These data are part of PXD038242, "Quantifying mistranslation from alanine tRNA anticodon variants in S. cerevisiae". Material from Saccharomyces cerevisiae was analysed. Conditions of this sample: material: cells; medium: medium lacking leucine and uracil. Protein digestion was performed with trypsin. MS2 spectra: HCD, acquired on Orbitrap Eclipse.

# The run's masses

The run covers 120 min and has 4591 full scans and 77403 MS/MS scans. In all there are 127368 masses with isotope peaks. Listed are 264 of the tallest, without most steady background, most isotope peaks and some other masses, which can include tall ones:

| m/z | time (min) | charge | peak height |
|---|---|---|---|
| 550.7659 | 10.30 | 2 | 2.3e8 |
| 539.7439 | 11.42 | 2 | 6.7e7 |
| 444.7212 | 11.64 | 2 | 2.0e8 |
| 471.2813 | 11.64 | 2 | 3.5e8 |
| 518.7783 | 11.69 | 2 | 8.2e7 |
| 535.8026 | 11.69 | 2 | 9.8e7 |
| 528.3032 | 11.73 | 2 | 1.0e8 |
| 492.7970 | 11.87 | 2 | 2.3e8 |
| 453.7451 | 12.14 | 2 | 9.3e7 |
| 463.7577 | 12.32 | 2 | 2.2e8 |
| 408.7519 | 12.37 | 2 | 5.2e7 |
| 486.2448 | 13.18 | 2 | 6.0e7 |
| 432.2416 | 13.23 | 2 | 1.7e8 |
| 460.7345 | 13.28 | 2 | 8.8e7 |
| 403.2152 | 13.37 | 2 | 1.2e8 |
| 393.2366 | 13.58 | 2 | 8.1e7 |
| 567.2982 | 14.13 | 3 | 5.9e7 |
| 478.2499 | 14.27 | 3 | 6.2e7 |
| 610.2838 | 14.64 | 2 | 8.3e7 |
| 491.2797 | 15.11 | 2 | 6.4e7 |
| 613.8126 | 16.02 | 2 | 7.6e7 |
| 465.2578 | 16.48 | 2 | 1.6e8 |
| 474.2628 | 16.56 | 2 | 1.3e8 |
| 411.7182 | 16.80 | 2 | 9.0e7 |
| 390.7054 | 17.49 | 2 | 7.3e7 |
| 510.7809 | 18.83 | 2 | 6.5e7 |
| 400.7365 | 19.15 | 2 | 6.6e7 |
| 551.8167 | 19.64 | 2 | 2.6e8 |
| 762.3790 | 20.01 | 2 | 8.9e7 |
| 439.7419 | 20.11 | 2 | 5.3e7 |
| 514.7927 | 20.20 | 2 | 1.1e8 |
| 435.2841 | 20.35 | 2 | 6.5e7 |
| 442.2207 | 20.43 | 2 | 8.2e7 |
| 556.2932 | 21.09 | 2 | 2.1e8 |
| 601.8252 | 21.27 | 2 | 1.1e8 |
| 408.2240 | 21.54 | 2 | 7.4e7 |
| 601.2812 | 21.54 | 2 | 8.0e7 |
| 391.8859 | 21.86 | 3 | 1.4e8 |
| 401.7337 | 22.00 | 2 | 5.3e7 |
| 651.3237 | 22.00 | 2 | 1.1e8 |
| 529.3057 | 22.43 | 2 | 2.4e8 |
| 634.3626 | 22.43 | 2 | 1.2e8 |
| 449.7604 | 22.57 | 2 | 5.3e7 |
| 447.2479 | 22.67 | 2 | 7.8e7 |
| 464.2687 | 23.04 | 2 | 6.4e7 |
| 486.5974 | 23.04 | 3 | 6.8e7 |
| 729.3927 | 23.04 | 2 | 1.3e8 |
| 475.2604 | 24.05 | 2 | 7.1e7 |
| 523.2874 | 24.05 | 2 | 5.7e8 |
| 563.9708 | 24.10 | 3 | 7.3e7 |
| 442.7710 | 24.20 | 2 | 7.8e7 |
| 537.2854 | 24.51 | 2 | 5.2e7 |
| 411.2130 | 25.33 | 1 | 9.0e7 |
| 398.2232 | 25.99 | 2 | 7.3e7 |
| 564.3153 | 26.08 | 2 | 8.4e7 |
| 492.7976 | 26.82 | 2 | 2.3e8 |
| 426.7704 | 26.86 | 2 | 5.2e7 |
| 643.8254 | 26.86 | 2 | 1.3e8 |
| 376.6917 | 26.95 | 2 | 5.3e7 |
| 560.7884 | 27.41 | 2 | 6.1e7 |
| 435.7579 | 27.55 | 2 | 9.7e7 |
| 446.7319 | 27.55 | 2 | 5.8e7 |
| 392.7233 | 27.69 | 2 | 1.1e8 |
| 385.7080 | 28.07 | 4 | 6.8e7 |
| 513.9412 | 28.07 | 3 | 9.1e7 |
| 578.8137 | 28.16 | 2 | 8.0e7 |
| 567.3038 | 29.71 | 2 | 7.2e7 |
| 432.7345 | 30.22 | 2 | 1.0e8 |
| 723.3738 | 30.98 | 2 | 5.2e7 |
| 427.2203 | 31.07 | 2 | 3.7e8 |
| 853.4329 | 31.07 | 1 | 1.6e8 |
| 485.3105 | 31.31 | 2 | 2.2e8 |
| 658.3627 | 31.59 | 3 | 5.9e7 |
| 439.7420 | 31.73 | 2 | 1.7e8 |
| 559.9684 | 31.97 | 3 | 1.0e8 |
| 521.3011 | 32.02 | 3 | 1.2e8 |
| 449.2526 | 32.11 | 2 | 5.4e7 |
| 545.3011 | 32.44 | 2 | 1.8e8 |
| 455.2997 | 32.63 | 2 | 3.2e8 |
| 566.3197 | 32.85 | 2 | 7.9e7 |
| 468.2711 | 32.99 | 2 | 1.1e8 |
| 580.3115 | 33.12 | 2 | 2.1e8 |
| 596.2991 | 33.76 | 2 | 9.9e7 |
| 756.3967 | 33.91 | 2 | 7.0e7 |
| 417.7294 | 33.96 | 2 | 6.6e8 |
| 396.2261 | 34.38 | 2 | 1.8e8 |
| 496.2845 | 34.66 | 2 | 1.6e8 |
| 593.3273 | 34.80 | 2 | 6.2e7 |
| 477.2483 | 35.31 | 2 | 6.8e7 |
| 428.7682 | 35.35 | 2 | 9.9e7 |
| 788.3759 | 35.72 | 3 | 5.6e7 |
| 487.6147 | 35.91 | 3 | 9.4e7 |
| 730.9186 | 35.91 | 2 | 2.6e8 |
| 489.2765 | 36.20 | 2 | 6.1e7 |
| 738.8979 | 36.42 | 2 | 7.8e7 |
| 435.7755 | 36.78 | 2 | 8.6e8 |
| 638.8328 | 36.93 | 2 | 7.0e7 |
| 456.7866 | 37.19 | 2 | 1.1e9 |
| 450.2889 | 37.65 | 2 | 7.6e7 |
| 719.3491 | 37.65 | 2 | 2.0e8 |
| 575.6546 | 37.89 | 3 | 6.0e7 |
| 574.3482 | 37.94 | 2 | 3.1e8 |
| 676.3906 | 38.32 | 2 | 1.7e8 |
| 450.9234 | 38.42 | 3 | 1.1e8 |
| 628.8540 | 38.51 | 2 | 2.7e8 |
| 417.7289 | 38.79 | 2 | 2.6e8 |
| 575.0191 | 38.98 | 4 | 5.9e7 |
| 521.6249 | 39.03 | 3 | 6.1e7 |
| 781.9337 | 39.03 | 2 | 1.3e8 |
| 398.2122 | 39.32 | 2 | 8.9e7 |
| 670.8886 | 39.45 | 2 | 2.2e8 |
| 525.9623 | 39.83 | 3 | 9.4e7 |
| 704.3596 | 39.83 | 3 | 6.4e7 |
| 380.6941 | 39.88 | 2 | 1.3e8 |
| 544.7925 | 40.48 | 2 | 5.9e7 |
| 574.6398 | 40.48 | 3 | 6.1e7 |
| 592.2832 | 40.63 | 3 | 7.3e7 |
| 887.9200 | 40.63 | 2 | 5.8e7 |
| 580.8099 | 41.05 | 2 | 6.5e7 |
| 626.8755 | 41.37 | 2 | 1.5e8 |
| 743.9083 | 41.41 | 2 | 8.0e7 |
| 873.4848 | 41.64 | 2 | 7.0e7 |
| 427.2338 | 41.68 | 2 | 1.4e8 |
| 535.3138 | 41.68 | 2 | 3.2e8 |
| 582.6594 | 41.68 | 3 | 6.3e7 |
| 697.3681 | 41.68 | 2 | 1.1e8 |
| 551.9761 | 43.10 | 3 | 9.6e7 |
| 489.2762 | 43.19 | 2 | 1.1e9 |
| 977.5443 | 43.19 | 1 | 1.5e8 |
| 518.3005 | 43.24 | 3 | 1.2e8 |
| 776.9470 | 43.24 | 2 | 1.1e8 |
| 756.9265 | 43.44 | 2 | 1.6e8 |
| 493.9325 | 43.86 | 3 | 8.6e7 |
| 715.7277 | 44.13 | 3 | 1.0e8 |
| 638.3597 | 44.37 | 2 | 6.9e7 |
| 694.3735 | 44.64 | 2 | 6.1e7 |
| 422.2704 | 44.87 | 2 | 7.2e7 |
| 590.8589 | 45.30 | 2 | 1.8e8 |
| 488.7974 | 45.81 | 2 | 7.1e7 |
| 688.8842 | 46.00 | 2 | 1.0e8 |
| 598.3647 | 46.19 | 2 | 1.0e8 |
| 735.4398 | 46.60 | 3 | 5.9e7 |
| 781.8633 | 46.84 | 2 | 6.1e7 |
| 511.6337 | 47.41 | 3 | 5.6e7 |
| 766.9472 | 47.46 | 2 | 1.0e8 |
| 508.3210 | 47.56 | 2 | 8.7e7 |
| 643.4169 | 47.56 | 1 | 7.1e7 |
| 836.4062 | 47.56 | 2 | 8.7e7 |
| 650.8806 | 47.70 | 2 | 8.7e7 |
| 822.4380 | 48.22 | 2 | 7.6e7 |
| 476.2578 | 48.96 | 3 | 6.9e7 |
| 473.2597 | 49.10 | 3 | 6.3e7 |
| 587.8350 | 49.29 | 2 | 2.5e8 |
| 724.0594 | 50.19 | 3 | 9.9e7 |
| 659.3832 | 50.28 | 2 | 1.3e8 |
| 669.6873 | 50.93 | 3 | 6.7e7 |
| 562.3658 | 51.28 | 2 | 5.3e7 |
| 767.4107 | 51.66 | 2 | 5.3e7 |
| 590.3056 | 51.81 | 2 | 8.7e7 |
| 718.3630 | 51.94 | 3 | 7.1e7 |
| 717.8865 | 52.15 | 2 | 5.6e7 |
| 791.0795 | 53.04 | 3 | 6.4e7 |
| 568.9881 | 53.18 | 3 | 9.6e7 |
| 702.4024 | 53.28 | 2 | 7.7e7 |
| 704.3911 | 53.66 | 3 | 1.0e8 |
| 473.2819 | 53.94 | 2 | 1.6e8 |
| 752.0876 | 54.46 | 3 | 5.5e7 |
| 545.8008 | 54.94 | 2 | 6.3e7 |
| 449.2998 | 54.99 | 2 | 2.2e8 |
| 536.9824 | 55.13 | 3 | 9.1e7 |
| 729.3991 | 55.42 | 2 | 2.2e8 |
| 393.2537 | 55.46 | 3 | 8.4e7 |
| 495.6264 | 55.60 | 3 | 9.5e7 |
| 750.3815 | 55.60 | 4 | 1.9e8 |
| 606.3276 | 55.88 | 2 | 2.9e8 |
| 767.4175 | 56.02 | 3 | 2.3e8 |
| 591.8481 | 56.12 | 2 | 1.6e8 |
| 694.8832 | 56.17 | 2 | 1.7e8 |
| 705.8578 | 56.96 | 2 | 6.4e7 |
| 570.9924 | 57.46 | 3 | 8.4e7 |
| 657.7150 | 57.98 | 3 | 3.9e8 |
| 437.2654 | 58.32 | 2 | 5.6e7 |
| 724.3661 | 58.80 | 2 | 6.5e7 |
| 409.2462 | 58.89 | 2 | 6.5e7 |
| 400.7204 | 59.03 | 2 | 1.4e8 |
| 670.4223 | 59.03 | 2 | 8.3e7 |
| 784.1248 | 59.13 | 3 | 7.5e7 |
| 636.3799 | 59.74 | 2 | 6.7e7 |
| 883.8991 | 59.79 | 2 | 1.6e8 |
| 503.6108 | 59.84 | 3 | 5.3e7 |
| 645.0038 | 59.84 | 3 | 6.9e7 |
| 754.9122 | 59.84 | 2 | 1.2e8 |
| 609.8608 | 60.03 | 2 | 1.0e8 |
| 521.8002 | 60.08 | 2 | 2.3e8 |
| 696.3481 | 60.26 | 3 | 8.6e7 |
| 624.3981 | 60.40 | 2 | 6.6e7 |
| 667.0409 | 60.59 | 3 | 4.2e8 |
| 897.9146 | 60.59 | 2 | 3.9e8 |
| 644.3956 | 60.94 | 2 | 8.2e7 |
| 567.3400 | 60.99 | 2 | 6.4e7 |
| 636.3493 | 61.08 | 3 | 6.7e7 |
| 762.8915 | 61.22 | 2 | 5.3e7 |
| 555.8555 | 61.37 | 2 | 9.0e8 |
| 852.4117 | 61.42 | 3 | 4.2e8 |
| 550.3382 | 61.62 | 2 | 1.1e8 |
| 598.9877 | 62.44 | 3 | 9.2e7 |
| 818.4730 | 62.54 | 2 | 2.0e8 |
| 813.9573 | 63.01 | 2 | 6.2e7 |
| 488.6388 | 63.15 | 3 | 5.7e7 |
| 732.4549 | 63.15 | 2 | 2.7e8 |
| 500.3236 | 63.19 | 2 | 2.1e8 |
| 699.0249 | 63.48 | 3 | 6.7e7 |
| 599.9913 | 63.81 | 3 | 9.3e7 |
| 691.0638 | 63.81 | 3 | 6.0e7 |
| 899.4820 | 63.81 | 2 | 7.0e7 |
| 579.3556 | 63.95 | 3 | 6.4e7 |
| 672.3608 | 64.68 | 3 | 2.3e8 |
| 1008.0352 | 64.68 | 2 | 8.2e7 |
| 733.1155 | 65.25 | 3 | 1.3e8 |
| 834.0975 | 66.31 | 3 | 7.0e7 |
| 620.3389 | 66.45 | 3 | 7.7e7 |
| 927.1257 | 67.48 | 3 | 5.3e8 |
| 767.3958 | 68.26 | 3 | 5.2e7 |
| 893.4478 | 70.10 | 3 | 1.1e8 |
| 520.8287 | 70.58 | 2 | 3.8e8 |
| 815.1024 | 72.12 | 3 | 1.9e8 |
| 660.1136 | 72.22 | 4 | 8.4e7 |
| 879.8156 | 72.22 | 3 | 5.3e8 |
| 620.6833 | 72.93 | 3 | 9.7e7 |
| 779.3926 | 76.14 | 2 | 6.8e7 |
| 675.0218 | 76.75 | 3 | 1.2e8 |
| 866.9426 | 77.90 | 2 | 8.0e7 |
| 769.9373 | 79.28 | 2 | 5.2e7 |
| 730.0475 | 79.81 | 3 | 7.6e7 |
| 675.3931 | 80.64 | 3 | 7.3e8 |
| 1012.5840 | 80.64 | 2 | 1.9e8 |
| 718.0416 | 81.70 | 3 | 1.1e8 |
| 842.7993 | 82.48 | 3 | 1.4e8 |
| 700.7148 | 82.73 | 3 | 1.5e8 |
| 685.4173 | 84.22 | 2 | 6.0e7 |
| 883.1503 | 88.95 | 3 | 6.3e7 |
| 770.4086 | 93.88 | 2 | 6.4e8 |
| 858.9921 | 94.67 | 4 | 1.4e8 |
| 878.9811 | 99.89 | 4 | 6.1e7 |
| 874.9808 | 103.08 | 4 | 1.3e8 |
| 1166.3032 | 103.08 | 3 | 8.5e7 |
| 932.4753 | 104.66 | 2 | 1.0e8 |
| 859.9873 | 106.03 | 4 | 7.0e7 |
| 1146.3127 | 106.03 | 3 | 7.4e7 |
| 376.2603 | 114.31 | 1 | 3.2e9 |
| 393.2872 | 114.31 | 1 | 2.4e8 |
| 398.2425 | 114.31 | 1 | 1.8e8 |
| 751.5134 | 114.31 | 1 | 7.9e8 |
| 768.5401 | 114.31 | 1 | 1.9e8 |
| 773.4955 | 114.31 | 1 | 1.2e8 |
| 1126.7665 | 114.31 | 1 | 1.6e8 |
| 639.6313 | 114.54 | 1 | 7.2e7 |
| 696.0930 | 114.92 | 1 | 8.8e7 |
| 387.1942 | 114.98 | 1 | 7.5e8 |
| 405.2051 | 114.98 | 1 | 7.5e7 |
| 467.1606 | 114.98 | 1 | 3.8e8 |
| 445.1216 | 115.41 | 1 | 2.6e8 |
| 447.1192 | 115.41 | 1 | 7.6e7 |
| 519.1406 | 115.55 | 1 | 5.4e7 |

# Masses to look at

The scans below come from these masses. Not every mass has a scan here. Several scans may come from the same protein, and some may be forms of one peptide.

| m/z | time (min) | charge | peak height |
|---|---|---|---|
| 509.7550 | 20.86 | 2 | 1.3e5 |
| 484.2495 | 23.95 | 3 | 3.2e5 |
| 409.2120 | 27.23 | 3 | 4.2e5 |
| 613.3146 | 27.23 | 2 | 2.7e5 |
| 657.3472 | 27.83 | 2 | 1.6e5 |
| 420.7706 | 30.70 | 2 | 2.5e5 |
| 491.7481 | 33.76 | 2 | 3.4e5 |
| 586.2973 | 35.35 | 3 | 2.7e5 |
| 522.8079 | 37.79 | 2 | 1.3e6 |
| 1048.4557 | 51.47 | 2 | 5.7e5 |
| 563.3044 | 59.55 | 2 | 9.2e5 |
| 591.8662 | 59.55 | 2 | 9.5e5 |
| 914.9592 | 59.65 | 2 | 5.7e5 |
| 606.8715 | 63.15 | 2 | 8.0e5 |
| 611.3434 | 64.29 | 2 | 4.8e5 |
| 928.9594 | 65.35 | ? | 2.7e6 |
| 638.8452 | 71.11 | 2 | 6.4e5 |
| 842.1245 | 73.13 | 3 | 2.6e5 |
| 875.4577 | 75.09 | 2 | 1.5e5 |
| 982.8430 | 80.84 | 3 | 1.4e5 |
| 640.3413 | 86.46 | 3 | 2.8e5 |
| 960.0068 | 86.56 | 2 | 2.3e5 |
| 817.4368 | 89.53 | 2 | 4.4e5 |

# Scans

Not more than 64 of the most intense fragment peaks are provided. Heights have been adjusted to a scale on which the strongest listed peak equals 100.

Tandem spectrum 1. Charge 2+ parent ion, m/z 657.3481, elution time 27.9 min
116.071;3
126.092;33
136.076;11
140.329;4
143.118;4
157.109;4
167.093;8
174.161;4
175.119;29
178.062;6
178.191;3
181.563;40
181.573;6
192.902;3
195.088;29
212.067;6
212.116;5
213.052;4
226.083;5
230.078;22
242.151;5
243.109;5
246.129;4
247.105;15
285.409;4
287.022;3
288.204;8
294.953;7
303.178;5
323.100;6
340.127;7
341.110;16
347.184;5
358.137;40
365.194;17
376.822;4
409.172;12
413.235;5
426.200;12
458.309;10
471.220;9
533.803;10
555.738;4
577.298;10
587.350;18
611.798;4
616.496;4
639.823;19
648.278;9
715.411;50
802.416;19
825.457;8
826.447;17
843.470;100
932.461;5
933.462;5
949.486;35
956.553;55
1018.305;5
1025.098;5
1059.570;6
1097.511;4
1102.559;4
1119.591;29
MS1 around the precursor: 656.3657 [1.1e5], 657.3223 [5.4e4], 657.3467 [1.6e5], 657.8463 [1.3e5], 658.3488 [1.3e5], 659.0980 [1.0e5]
Proposed peptides:
- DNQIQQEK(ac)LR [0.99]
Protein: Metallothionein expression activator (ACE2, P21192)
Marked peaks: 175.119 -> y1, 288.204 -> y2, 458.309 -> y3, 587.350 -> y4, 715.411 -> y5, 843.470 -> y6, 956.553 -> y7, 230.078 -> b2, 358.137 -> b3, 471.220 -> b4, 157.109 -> y1-H2O, 825.457 -> y6-H2O, 826.447 -> y6-NH3, 413.235 -> y6-H2O++, 533.803 -> y8-H2O++, 212.067 -> b2-H2O, 213.052 -> b2-NH3, 340.127 -> b3-H2O, 341.110 -> b3-NH3, 242.151 -> internal QI, 243.109 -> internal NQ, 126.092 -> imm K(ac)-NH3, 143.118 -> imm K(ac)

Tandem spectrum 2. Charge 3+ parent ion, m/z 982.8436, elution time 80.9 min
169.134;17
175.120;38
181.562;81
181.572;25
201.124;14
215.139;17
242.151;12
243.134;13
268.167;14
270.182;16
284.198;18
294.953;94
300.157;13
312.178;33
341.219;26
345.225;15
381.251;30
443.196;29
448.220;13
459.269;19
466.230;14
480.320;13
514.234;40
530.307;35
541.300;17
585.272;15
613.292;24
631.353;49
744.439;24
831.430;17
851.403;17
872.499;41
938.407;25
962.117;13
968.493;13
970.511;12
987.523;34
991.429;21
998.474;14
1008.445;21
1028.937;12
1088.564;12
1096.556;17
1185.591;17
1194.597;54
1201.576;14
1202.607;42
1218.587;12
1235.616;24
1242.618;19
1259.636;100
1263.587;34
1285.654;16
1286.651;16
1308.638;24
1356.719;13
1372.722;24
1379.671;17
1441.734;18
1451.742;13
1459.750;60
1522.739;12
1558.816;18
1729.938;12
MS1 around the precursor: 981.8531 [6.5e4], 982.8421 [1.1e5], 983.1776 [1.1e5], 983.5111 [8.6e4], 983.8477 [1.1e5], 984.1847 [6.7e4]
Proposed peptides:
- ELASTFMNNPIK(ac)VSIGNTDQLTANK(ac)R [0.90]
Protein: ATP-dependent RNA helicase DBP3 (DBP3, P20447)
Marked peaks: 175.120 -> y1, 345.225 -> y2, 459.269 -> y3, 530.307 -> y4, 631.353 -> y5, 744.439 -> y6, 872.499 -> y7, 987.523 -> y8, 1088.564 -> y9, 1202.607 -> y10, 1259.636 -> y11, 1372.722 -> y12, 1459.750 -> y13, 1558.816 -> y14, 243.134 -> b2, 1008.445 -> b9, 1218.587 -> b11, 1185.591 -> y10-NH3, 1242.618 -> y11-NH3, 1441.734 -> y13-H2O, 991.429 -> b9-NH3, 1235.616 -> b23-H2O++, 215.139 -> a2, 201.124 -> internal SI, 242.151 -> internal QL, 270.182 -> internal K(ac)V, 284.198 -> internal IK(ac), 381.251 -> internal PIK(ac), 480.320 -> internal PIK(ac)V

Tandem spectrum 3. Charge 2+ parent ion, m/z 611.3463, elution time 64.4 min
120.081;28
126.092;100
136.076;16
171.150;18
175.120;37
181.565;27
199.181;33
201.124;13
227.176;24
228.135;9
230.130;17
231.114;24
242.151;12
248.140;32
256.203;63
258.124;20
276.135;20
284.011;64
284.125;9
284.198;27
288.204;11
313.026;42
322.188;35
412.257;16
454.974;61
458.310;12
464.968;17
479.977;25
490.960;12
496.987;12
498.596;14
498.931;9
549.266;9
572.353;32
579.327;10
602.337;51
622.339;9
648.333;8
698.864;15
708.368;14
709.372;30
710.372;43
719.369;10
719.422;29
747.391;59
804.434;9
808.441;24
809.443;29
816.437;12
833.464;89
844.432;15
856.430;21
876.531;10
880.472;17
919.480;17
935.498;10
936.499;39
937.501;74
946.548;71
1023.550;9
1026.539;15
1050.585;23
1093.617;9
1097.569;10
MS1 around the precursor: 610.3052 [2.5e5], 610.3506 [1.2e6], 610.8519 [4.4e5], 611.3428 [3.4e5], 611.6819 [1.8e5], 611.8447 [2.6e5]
Proposed peptides:
- QFINFNK(ac)LR [0.99]
Protein: Protein KTI12 (KTI12, P34253)
Marked peaks: 175.120 -> y1, 288.204 -> y2, 458.310 -> y3, 572.353 -> y4, 719.422 -> y5, 833.464 -> y6, 946.548 -> y7, 1093.617 -> y8, 276.135 -> b2, 816.437 -> y6-NH3, 258.124 -> b2-H2O, 248.140 -> a2, 602.337 -> precursor-H2O++, 120.081 -> imm F, 126.092 -> imm K(ac)-NH3

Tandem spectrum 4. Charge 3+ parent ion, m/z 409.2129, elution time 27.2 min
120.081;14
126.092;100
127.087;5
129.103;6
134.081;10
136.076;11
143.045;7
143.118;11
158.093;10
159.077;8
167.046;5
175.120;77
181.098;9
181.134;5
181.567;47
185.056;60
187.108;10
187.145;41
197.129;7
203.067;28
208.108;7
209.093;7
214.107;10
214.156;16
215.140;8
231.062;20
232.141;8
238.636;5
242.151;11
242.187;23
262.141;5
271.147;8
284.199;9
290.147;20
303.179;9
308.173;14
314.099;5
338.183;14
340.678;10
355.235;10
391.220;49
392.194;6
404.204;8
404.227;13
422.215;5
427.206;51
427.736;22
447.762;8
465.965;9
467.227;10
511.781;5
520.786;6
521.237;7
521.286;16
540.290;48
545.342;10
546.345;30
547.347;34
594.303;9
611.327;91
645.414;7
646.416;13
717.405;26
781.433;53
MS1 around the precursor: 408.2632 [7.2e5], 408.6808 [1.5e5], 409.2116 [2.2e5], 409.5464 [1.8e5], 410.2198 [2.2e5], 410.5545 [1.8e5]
Proposed peptides:
- DDTLK(ac)AIHDR [0.99]
Protein: Protein NBA1 (NBA1, Q08229)
Marked peaks: 175.120 -> y1, 290.147 -> y2, 427.206 -> y3, 214.107 -> y3++, 540.290 -> y4, 611.327 -> y5, 781.433 -> y6, 391.220 -> y6++, 447.762 -> y7++, 231.062 -> b2, 158.093 -> y1-NH3, 594.303 -> y5-NH3, 314.099 -> b3-H2O, 203.067 -> a2, 355.235 -> internal LK(ac)A, 126.092 -> imm K(ac)-NH3, 143.118 -> imm K(ac)

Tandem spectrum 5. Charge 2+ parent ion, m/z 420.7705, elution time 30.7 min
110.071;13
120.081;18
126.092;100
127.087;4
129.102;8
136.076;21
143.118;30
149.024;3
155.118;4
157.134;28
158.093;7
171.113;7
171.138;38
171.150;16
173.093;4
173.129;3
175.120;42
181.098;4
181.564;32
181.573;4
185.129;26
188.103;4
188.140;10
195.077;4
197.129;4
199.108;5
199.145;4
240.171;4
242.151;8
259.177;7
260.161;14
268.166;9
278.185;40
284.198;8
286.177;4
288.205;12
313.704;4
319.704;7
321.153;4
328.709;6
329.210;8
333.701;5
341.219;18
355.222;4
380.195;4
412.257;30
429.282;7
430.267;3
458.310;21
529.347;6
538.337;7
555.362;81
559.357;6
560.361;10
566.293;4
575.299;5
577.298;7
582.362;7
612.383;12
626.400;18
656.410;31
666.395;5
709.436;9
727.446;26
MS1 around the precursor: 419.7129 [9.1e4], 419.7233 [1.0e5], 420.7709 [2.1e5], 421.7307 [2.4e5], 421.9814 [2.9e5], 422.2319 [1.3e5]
Proposed peptides:
- LATPK(ac)IR [0.99]
Protein: Protein HIR2 (HIR2, P32480)
Marked peaks: 175.120 -> y1, 288.205 -> y2, 458.310 -> y3, 555.362 -> y4, 278.185 -> y4++, 656.410 -> y5, 328.709 -> y5++, 727.446 -> y6, 185.129 -> b2, 286.177 -> b3, 158.093 -> y1-NH3, 538.337 -> y4-NH3, 319.704 -> y5-H2O++, 709.436 -> y6-H2O, 355.222 -> y6-H2O++, 268.166 -> b3-H2O, 157.134 -> a2, 412.257 -> precursor-NH3++, 171.113 -> internal TP-CO, 173.093 -> internal AT, 181.098 -> internal TP-H2O, 199.108 -> internal TP, 284.198 -> internal K(ac)I, 126.092 -> imm K(ac)-NH3, 143.118 -> imm K(ac)

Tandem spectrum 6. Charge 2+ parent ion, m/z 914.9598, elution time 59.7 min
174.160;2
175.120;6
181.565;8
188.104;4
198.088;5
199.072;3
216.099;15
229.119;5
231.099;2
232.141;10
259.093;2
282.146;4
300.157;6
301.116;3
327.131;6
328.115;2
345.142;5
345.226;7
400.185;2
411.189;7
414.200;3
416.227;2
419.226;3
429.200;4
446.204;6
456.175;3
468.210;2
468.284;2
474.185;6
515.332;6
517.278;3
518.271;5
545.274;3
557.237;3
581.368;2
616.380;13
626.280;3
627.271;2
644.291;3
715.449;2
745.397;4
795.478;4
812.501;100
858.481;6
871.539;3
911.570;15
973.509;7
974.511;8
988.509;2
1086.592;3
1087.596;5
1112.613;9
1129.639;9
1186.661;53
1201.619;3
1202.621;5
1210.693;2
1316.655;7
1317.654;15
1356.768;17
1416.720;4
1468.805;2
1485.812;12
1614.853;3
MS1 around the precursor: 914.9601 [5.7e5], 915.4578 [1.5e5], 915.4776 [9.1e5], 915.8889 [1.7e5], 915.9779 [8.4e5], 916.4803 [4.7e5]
Proposed peptides:
- IDANVDDIDLNISGAQR [0.90]
Protein: Integral membrane protein SED5 (SED5, Q01590)
Marked peaks: 175.120 -> y1, 518.271 -> y5, 745.397 -> y7, 858.481 -> y8, 973.509 -> y9, 1086.592 -> y10, 1201.619 -> y11, 1316.655 -> y12, 229.119 -> b2, 300.157 -> b3, 414.200 -> b4, 282.146 -> b3-H2O, 974.511 -> y9 isotope

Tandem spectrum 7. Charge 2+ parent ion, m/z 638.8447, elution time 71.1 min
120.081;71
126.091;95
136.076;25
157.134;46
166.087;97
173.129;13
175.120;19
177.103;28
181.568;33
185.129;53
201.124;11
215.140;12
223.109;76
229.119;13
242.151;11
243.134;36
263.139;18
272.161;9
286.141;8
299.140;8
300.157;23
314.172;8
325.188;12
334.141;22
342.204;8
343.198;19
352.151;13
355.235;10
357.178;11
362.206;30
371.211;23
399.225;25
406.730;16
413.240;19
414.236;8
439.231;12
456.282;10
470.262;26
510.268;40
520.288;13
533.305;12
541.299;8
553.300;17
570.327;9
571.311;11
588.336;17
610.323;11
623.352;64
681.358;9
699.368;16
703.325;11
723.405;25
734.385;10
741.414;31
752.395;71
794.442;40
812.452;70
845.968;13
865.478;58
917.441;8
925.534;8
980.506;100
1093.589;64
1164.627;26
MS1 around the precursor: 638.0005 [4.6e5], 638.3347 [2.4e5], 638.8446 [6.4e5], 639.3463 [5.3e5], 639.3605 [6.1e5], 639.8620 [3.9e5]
Proposed peptides:
- LDK(ac)ATK(ac)ALEGF [0.90]
Protein: Protein NBA1 (NBA1, Q08229)
Marked peaks: 166.087 -> y1, 223.109 -> y2, 352.151 -> y3, 229.119 -> b2, 399.225 -> b3, 470.262 -> b4, 571.311 -> b5, 741.414 -> b6, 371.211 -> b6++, 812.452 -> b7, 406.730 -> b7++, 925.534 -> b8, 334.141 -> y3-H2O, 553.300 -> b5-H2O, 723.405 -> b6-H2O, 362.206 -> b6-H2O++, 794.442 -> b7-H2O, 1093.589 -> b10-H2O, 201.124 -> a2, 300.157 -> internal LEG, 314.172 -> internal ALE, 325.188 -> internal K(ac)AT-H2O, 343.198 -> internal K(ac)AT, 355.235 -> internal K(ac)AL, 357.178 -> internal DK(ac)A, 414.236 -> internal ATK(ac)A, 456.282 -> internal TK(ac)AL, 120.081 -> imm F, 126.091 -> imm K(ac)-NH3

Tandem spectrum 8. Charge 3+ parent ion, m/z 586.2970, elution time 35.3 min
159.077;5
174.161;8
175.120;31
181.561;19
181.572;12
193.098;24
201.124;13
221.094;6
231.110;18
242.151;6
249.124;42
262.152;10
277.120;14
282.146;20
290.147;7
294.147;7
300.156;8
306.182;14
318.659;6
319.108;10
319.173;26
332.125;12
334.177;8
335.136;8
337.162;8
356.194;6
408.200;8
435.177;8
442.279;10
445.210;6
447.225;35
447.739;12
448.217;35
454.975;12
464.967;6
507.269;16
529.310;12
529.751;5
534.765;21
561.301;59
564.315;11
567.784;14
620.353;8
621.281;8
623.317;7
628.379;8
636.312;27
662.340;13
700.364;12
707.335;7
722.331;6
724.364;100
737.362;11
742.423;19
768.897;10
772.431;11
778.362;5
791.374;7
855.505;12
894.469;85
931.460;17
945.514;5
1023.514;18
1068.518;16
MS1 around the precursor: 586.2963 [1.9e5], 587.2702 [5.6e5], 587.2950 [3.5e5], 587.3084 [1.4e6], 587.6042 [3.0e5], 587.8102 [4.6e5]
Proposed peptides:
- GYNVAAIHGDLSQQQR [0.75]
- other [0.25]
Protein: ATP-dependent RNA helicase DBP3 (DBP3, P20447), if the peptide is right
Marked peaks: 175.120 -> y1, 931.460 -> y8, 1068.518 -> y9, 534.765 -> y9++, 662.340 -> y12++, 768.897 -> y14++, 221.094 -> b2, 335.136 -> b3, 193.098 -> a2

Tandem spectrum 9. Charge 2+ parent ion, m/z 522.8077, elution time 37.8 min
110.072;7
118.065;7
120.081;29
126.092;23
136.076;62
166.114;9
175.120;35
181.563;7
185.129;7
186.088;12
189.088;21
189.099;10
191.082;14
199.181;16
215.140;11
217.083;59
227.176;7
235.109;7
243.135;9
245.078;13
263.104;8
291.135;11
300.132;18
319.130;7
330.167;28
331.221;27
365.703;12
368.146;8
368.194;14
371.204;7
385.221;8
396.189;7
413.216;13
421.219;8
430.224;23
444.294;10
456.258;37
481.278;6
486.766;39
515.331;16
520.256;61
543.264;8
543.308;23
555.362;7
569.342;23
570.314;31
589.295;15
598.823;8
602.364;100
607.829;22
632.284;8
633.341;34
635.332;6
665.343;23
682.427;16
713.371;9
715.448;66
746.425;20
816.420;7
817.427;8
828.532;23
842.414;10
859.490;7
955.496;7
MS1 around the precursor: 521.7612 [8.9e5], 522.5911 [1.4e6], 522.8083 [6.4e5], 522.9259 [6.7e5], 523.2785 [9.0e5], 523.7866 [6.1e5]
Proposed peptides:
- SEIISAVK(ac)R [0.99]
Protein: Protein KTI12 (KTI12, P34253)
Marked peaks: 175.120 -> y1, 444.294 -> y3, 515.331 -> y4, 602.364 -> y5, 715.448 -> y6, 828.532 -> y7, 217.083 -> b2, 330.167 -> b3, 189.088 -> a2, 126.092 -> imm K(ac)-NH3

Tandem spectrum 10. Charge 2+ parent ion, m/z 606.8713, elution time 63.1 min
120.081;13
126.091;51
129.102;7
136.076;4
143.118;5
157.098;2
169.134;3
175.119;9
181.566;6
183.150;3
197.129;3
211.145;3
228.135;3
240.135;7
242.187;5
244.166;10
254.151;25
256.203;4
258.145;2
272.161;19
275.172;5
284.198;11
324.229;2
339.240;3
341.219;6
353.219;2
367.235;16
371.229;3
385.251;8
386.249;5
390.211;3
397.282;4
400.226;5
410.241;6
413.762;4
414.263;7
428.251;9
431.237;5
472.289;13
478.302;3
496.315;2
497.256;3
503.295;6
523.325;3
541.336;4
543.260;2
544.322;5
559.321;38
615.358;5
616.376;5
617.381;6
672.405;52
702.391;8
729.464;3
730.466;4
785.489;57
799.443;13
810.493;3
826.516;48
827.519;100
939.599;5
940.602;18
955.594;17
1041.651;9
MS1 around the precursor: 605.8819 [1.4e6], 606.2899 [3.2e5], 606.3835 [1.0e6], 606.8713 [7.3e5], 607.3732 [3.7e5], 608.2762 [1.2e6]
Proposed peptides:
- GSLK(ac)LLSSPLR [0.99]
Protein: Protein NBA1 (NBA1, Q08229)
Marked peaks: 175.119 -> y1, 472.289 -> y4, 559.321 -> y5, 672.405 -> y6, 785.489 -> y7, 955.594 -> y8, 478.302 -> y8++, 258.145 -> b3, 428.251 -> b4, 541.336 -> b5, 371.229 -> b7++, 240.135 -> b3-H2O, 410.241 -> b4-H2O, 523.325 -> b5-H2O, 397.282 -> internal LK(ac)L, 126.091 -> imm K(ac)-NH3, 143.118 -> imm K(ac)

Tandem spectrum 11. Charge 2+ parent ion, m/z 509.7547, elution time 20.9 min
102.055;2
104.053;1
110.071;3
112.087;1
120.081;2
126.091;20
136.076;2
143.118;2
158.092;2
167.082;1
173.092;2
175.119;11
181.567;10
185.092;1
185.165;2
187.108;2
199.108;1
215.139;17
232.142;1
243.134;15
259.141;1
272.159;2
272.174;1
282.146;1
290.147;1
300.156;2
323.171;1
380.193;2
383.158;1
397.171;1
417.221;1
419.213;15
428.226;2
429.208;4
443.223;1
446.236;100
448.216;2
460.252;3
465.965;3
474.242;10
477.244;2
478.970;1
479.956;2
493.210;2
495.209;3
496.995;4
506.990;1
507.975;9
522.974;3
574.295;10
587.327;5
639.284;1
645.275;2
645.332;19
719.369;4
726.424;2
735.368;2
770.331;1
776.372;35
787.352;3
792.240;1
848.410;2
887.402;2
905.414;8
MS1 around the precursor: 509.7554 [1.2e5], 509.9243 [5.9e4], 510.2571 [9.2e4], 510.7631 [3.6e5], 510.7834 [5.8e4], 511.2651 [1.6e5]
Proposed peptides:
- LEMANK(ac)DR [0.99]
Protein: Integral membrane protein SED5 (SED5, Q01590)
Marked peaks: 175.119 -> y1, 290.147 -> y2, 460.252 -> y3, 574.295 -> y4, 645.332 -> y5, 323.171 -> y5++, 776.372 -> y6, 905.414 -> y7, 243.134 -> b2, 158.092 -> y1-NH3, 443.223 -> y3-NH3, 887.402 -> y7-H2O, 215.139 -> a2, 102.055 -> imm E, 104.053 -> imm M, 112.087 -> imm R-NH3, 126.091 -> imm K(ac)-NH3, 143.118 -> imm K(ac)

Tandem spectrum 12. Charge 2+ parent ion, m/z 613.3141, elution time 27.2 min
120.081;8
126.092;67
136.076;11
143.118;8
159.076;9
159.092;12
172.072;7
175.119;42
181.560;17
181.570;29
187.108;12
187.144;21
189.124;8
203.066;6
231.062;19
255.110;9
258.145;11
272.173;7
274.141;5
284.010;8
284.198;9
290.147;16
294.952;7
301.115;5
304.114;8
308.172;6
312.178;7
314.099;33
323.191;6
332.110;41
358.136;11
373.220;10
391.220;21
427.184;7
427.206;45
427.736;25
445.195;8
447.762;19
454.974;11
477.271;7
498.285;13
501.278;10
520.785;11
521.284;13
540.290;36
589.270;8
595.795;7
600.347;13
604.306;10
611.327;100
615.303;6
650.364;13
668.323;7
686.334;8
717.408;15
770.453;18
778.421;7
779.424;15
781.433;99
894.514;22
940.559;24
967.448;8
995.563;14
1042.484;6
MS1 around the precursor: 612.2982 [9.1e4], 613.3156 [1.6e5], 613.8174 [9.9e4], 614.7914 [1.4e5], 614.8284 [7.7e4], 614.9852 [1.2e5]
The same neutral mass as scan 4, in a different charge state and at about the same time. Recurring here: that scan's y1, y2, y3, y4, y5, y6, y6++ and y7++.
Proposed peptides:
- DDTLK(ac)AIHDR [0.99]
Protein: Protein NBA1 (NBA1, Q08229)
Marked peaks: 175.119 -> y1, 290.147 -> y2, 427.206 -> y3, 540.290 -> y4, 611.327 -> y5, 781.433 -> y6, 391.220 -> y6++, 894.514 -> y7, 447.762 -> y7++, 995.563 -> y8, 498.285 -> y8++, 231.062 -> b2, 332.110 -> b3, 445.195 -> b4, 615.303 -> b5, 686.334 -> b6, 314.099 -> b3-H2O, 427.184 -> b4-H2O, 668.323 -> b6-H2O, 203.066 -> a2, 304.114 -> a3, 604.306 -> precursor-H2O++, 284.198 -> internal LK(ac), 126.092 -> imm K(ac)-NH3, 143.118 -> imm K(ac)

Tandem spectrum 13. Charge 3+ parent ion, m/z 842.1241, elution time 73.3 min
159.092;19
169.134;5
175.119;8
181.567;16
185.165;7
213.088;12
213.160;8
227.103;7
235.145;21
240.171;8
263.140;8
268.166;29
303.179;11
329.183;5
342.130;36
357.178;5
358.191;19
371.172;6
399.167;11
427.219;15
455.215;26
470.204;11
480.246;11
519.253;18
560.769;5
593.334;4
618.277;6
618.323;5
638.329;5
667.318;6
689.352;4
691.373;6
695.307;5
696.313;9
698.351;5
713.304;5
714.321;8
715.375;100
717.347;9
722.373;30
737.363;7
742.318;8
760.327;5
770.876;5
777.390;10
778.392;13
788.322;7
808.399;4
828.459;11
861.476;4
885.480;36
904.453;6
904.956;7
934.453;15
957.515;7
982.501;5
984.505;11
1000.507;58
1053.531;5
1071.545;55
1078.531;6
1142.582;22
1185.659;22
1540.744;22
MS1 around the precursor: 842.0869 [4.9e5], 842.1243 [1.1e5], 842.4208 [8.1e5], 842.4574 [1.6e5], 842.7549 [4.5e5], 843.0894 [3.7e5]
Proposed peptides:
- VLVYSPAFYEK(ac)PNLK(ac)K(ac)GTSTR [0.30]
- other [0.70]
Protein: Protein HIR2 (HIR2, P32480), if the peptide is right
Marked peaks: 175.119 -> y1, 691.373 -> y6, 861.476 -> y7, 1185.659 -> y10, 593.334 -> y10++, 213.160 -> b2, 185.165 -> a2

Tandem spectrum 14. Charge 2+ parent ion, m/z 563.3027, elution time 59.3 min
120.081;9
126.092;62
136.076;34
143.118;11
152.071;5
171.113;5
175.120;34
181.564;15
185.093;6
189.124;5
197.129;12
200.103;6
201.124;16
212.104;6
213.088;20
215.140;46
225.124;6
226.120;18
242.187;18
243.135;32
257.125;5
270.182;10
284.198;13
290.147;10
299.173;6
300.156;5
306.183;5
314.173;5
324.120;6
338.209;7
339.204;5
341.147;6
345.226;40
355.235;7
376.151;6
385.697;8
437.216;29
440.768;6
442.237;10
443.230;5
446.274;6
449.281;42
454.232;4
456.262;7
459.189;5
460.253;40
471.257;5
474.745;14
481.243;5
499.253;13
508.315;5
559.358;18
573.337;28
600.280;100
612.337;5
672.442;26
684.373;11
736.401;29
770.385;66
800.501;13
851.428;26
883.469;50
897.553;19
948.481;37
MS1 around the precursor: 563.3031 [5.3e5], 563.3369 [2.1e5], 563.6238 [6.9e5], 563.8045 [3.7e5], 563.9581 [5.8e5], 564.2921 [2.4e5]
Proposed peptides:
- ELLK(ac)YFDR [0.99]
Protein: Integral membrane protein SED5 (SED5, Q01590)
Marked peaks: 175.120 -> y1, 290.147 -> y2, 437.216 -> y3, 600.280 -> y4, 770.385 -> y5, 385.697 -> y5++, 883.469 -> y6, 442.237 -> y6++, 243.135 -> b2, 225.124 -> b2-H2O, 338.209 -> b3-H2O, 508.315 -> b4-H2O, 215.140 -> a2, 481.243 -> internal K(ac)YF, 120.081 -> imm F, 126.092 -> imm K(ac)-NH3, 136.076 -> imm Y, 143.118 -> imm K(ac)

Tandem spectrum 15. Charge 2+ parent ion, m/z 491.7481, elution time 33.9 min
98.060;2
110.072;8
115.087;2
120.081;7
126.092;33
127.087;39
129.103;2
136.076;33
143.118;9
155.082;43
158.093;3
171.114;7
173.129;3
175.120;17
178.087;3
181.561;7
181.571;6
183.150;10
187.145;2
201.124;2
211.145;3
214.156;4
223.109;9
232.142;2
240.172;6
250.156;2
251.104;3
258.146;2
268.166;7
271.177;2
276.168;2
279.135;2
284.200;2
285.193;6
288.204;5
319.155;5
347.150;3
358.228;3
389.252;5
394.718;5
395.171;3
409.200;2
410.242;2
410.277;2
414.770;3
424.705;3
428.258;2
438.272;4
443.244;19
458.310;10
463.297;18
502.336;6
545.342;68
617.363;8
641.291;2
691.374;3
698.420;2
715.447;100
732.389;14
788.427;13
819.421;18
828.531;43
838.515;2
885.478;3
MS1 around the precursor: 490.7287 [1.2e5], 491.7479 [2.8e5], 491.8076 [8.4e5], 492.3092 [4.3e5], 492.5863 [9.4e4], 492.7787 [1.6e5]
Proposed peptides:
- YSDDILTR [0.99]
Protein: Protein HIR2 (HIR2, P32480)
Marked peaks: 175.120 -> y1, 276.168 -> y2, 389.252 -> y3, 502.336 -> y4, 617.363 -> y5, 732.389 -> y6, 819.421 -> y7, 251.104 -> b2, 158.093 -> y1-NH3, 223.109 -> a2, 136.076 -> imm Y

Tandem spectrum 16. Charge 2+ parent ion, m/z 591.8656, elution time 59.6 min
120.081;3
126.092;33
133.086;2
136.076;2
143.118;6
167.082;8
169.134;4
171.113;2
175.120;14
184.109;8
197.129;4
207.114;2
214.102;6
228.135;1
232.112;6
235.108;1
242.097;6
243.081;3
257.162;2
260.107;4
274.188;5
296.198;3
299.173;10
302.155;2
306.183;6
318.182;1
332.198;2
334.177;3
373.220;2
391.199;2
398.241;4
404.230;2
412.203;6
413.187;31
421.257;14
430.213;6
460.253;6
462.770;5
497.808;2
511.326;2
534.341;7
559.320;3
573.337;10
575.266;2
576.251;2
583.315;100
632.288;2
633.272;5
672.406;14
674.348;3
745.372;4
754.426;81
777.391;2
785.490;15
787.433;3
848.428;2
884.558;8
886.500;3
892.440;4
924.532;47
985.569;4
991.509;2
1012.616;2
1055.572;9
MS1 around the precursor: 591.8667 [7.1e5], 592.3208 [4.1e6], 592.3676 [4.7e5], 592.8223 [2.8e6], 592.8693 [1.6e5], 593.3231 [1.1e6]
Proposed peptides:
- GIQVLVISPTR [0.99]
Protein: ATP-dependent RNA helicase DBP3 (DBP3, P20447)
Marked peaks: 175.120 -> y1, 373.220 -> y3, 460.253 -> y4, 573.337 -> y5, 672.406 -> y6, 785.490 -> y7, 884.558 -> y8, 1012.616 -> y9, 171.113 -> b2, 299.173 -> b3, 398.241 -> b4, 511.326 -> b5, 497.808 -> y9-H2O++, 143.118 -> a2

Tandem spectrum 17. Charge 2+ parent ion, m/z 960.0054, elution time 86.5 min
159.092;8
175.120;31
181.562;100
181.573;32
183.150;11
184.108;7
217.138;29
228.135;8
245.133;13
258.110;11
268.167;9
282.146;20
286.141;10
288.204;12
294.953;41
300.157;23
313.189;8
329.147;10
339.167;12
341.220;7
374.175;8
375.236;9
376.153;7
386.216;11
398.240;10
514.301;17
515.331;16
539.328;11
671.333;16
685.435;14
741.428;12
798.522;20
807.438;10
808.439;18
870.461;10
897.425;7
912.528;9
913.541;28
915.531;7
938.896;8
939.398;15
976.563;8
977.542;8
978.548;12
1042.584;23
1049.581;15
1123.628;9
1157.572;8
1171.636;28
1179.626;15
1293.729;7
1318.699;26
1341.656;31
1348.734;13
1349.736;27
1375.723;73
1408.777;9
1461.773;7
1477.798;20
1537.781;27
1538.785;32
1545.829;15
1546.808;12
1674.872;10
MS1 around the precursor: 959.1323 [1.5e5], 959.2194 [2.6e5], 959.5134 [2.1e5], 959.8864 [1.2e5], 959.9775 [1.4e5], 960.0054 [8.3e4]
Proposed peptides:
- MLEK(ac)GFEEDIK(ac)NIIR [0.90]
Protein: ATP-dependent RNA helicase DBP3 (DBP3, P20447)
Marked peaks: 175.120 -> y1, 288.204 -> y2, 515.331 -> y4, 685.435 -> y5, 798.522 -> y6, 913.541 -> y7, 1042.584 -> y8, 1171.636 -> y9, 1318.699 -> y10, 1375.723 -> y11, 1545.829 -> y12, 1674.872 -> y13, 245.133 -> b2, 374.175 -> b3, 217.138 -> a2, 341.220 -> internal NII, 398.240 -> internal IK(ac)N

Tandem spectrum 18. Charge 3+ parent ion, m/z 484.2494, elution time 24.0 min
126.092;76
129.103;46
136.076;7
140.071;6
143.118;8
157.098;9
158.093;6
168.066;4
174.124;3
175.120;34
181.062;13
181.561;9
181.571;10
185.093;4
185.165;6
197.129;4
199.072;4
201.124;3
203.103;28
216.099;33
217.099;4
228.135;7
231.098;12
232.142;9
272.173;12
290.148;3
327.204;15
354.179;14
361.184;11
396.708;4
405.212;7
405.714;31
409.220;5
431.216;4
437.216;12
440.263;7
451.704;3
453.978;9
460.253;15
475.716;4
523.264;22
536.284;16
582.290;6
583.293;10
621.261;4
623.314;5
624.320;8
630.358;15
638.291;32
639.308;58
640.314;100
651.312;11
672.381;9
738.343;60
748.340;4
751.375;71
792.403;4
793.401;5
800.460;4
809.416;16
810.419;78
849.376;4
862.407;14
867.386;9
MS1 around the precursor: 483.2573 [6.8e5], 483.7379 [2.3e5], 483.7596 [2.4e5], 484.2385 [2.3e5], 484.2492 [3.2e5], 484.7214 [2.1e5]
Proposed peptides:
- FNSNTSK(ac)K(ac)VEGR [0.40]
- other [0.60]
Protein: Protein NBA1 (NBA1, Q08229), if the peptide is right
Marked peaks: 175.120 -> y1, 232.142 -> y2, 361.184 -> y3, 460.253 -> y4, 630.358 -> y5, 800.460 -> y6, 158.093 -> y1-NH3, 126.092 -> imm K(ac)-NH3, 143.118 -> imm K(ac)

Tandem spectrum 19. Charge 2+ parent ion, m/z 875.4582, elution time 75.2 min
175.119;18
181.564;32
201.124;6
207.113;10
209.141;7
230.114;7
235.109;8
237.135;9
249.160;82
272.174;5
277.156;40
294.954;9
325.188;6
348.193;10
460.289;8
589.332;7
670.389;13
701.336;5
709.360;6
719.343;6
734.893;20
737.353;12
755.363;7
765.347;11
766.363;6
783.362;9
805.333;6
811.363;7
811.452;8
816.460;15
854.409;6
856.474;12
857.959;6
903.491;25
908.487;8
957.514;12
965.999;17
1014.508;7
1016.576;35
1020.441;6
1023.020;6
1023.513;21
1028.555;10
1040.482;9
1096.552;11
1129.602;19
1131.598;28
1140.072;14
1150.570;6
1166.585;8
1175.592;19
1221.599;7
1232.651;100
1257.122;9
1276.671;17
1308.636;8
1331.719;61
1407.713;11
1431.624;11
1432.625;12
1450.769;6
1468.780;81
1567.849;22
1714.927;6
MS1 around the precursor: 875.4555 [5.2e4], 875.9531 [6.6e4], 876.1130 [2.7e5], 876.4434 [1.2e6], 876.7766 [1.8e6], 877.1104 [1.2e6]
Proposed peptides:
- QTLMFTATWPK(ac)EVR [0.90]
Protein: ATP-dependent RNA helicase DBP3 (DBP3, P20447)
Marked peaks: 175.119 -> y1, 670.389 -> y5, 856.474 -> y6, 957.514 -> y7, 1028.555 -> y8, 1129.602 -> y9, 1276.671 -> y10, 1407.713 -> y11, 230.114 -> b2, 325.188 -> b3-H2O

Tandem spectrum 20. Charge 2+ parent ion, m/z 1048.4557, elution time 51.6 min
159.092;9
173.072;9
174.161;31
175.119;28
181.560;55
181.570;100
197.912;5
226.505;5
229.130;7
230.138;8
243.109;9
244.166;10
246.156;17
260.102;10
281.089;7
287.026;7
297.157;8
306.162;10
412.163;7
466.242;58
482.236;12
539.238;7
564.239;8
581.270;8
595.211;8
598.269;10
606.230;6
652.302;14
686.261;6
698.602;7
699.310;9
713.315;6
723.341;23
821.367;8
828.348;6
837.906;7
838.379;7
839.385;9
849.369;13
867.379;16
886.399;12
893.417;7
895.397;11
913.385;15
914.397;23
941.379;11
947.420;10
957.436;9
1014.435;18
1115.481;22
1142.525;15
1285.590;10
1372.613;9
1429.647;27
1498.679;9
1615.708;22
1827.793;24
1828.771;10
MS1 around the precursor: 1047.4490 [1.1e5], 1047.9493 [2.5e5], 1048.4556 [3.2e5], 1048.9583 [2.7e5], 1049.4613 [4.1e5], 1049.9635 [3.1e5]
Proposed peptides: unassigned

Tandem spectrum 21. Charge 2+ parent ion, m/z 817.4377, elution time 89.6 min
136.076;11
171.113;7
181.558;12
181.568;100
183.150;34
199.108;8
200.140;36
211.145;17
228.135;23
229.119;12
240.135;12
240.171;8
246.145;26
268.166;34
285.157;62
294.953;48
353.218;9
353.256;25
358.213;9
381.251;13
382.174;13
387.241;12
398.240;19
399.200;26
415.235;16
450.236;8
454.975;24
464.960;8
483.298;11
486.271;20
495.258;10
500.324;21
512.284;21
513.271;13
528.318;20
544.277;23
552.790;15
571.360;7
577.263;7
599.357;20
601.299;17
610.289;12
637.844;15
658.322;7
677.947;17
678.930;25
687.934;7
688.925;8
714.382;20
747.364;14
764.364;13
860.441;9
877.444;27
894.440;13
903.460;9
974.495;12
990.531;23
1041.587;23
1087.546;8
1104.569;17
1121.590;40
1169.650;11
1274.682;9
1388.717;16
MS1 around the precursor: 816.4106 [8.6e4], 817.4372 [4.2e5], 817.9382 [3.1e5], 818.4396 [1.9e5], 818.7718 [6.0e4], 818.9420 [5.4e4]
Proposed peptides:
- IGPLFADYLNK(ac)NLN [0.99]
Protein: Protein KTI12 (KTI12, P34253)
Marked peaks: 246.145 -> y2, 171.113 -> b2, 268.166 -> b3, 381.251 -> b4, 528.318 -> b5, 599.357 -> b6, 714.382 -> b7, 877.444 -> b8, 990.531 -> b9, 1104.569 -> b10, 1274.682 -> b11, 637.844 -> b11++, 1388.717 -> b12, 228.135 -> y2-H2O, 229.119 -> y2-NH3, 512.284 -> y4-H2O, 513.271 -> y4-NH3, 903.460 -> y7-NH3, 1087.546 -> b10-NH3, 240.171 -> a3, 353.256 -> a4, 500.324 -> a5, 571.360 -> a6, 358.213 -> internal PLF, 398.240 -> internal LNK(ac), 399.200 -> internal NK(ac)N, 415.235 -> internal GPLF, 544.277 -> internal PLFAD, 136.076 -> imm Y

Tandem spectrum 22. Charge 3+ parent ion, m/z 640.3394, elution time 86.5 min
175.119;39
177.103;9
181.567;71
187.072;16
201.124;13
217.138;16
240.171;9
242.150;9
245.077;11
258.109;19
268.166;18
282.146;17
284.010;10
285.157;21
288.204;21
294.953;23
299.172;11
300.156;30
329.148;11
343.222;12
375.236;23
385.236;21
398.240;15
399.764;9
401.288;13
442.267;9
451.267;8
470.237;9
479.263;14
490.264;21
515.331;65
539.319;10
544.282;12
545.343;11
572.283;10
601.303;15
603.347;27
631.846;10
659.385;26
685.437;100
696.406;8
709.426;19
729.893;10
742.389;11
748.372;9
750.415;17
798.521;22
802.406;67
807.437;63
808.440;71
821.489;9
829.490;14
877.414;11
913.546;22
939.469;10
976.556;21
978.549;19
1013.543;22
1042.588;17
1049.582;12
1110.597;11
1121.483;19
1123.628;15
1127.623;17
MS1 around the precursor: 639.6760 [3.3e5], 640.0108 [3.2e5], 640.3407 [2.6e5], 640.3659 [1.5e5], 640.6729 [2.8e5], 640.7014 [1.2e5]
Same neutral mass as scan 17, at another charge and at about the same time. Recurring here: that scan's y1, y2, y4, y5, y6, y7 and y8.
Proposed peptides:
- MLEK(ac)GFEEDIK(ac)NIIR [0.85]
- other [0.15]
Protein: ATP-dependent RNA helicase DBP3 (DBP3, P20447)
Marked peaks: 175.119 -> y1, 288.204 -> y2, 401.288 -> y3, 515.331 -> y4, 685.437 -> y5, 343.222 -> y5++, 798.521 -> y6, 399.764 -> y6++, 913.546 -> y7, 1042.588 -> y8, 544.282 -> b4, 601.303 -> b5, 748.372 -> b6, 877.414 -> b7, 1121.483 -> b9, 217.138 -> a2, 398.240 -> internal IK(ac)N

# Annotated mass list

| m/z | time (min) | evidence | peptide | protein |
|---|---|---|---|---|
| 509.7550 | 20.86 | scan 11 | LEMANK(ac)DR | SED5 |
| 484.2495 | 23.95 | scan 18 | FNSNTSK(ac)K(ac)VEGR (only a guess) | NBA1, if the peptide is right |
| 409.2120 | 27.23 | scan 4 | DDTLK(ac)AIHDR | NBA1 |
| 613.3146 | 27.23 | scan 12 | DDTLK(ac)AIHDR | NBA1 |
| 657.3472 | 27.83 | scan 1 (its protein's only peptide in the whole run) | DNQIQQEK(ac)LR | ACE2 (rests on one peptide) |
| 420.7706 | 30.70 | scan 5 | LATPK(ac)IR | HIR2 |
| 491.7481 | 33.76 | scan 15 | YSDDILTR | HIR2 |
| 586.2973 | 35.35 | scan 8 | GYNVAAIHGDLSQQQR (uncertain) | DBP3, if the peptide is right |
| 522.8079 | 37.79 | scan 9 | SEIISAVK(ac)R | KTI12 |
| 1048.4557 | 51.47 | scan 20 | unknown | - |
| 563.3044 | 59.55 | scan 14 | ELLK(ac)YFDR | SED5 |
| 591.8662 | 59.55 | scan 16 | GIQVLVISPTR | DBP3 |
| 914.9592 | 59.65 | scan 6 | IDANVDDIDLNISGAQR | SED5 |
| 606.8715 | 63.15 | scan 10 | GSLK(ac)LLSSPLR | NBA1 |
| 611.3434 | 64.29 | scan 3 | QFINFNK(ac)LR | KTI12 |
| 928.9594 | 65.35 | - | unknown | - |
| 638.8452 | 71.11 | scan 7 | LDK(ac)ATK(ac)ALEGF | NBA1 |
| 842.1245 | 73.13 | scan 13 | VLVYSPAFYEK(ac)PNLK(ac)K(ac)GTSTR (only a guess) | HIR2, if the peptide is right |
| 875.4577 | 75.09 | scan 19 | QTLMFTATWPK(ac)EVR | DBP3 |
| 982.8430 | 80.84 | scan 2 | ELASTFMNNPIK(ac)VSIGNTDQLTANK(ac)R | DBP3 |
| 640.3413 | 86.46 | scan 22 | MLEK(ac)GFEEDIK(ac)NIIR | DBP3 |
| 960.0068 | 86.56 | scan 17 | MLEK(ac)GFEEDIK(ac)NIIR | DBP3 |
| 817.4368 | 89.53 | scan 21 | IGPLFADYLNK(ac)NLN | KTI12 |

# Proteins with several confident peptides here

- Scans 2, 16, 17, 19 and 22: 4 peptides of ATP-dependent RNA helicase DBP3 (DBP3, P20447). These scans cover residues 182-192, 267-281 and 289-328 of its 523 residues. Scan 8 may belong here too.
- Scans 3, 9 and 21: 3 peptides of Protein KTI12 (KTI12, P34253). These scans cover residues 66-74, 285-293 and 300-313 of its 313 residues.
- Scans 4, 7, 10 and 12: 3 peptides of Protein NBA1 (NBA1, Q08229). These scans cover residues 187-197, 371-380 and 491-501 of its 501 residues. Scan 18 may belong here too.
- Scans 5 and 15: 2 peptides of Protein HIR2 (HIR2, P32480). These scans cover residues 497-503 and 640-647 of its 875 residues. Scan 13 may belong here too.
- Scans 6, 11 and 14: 3 peptides of Integral membrane protein SED5 (SED5, Q01590). These scans cover residues 167-174 and 290-314 of its 340 residues.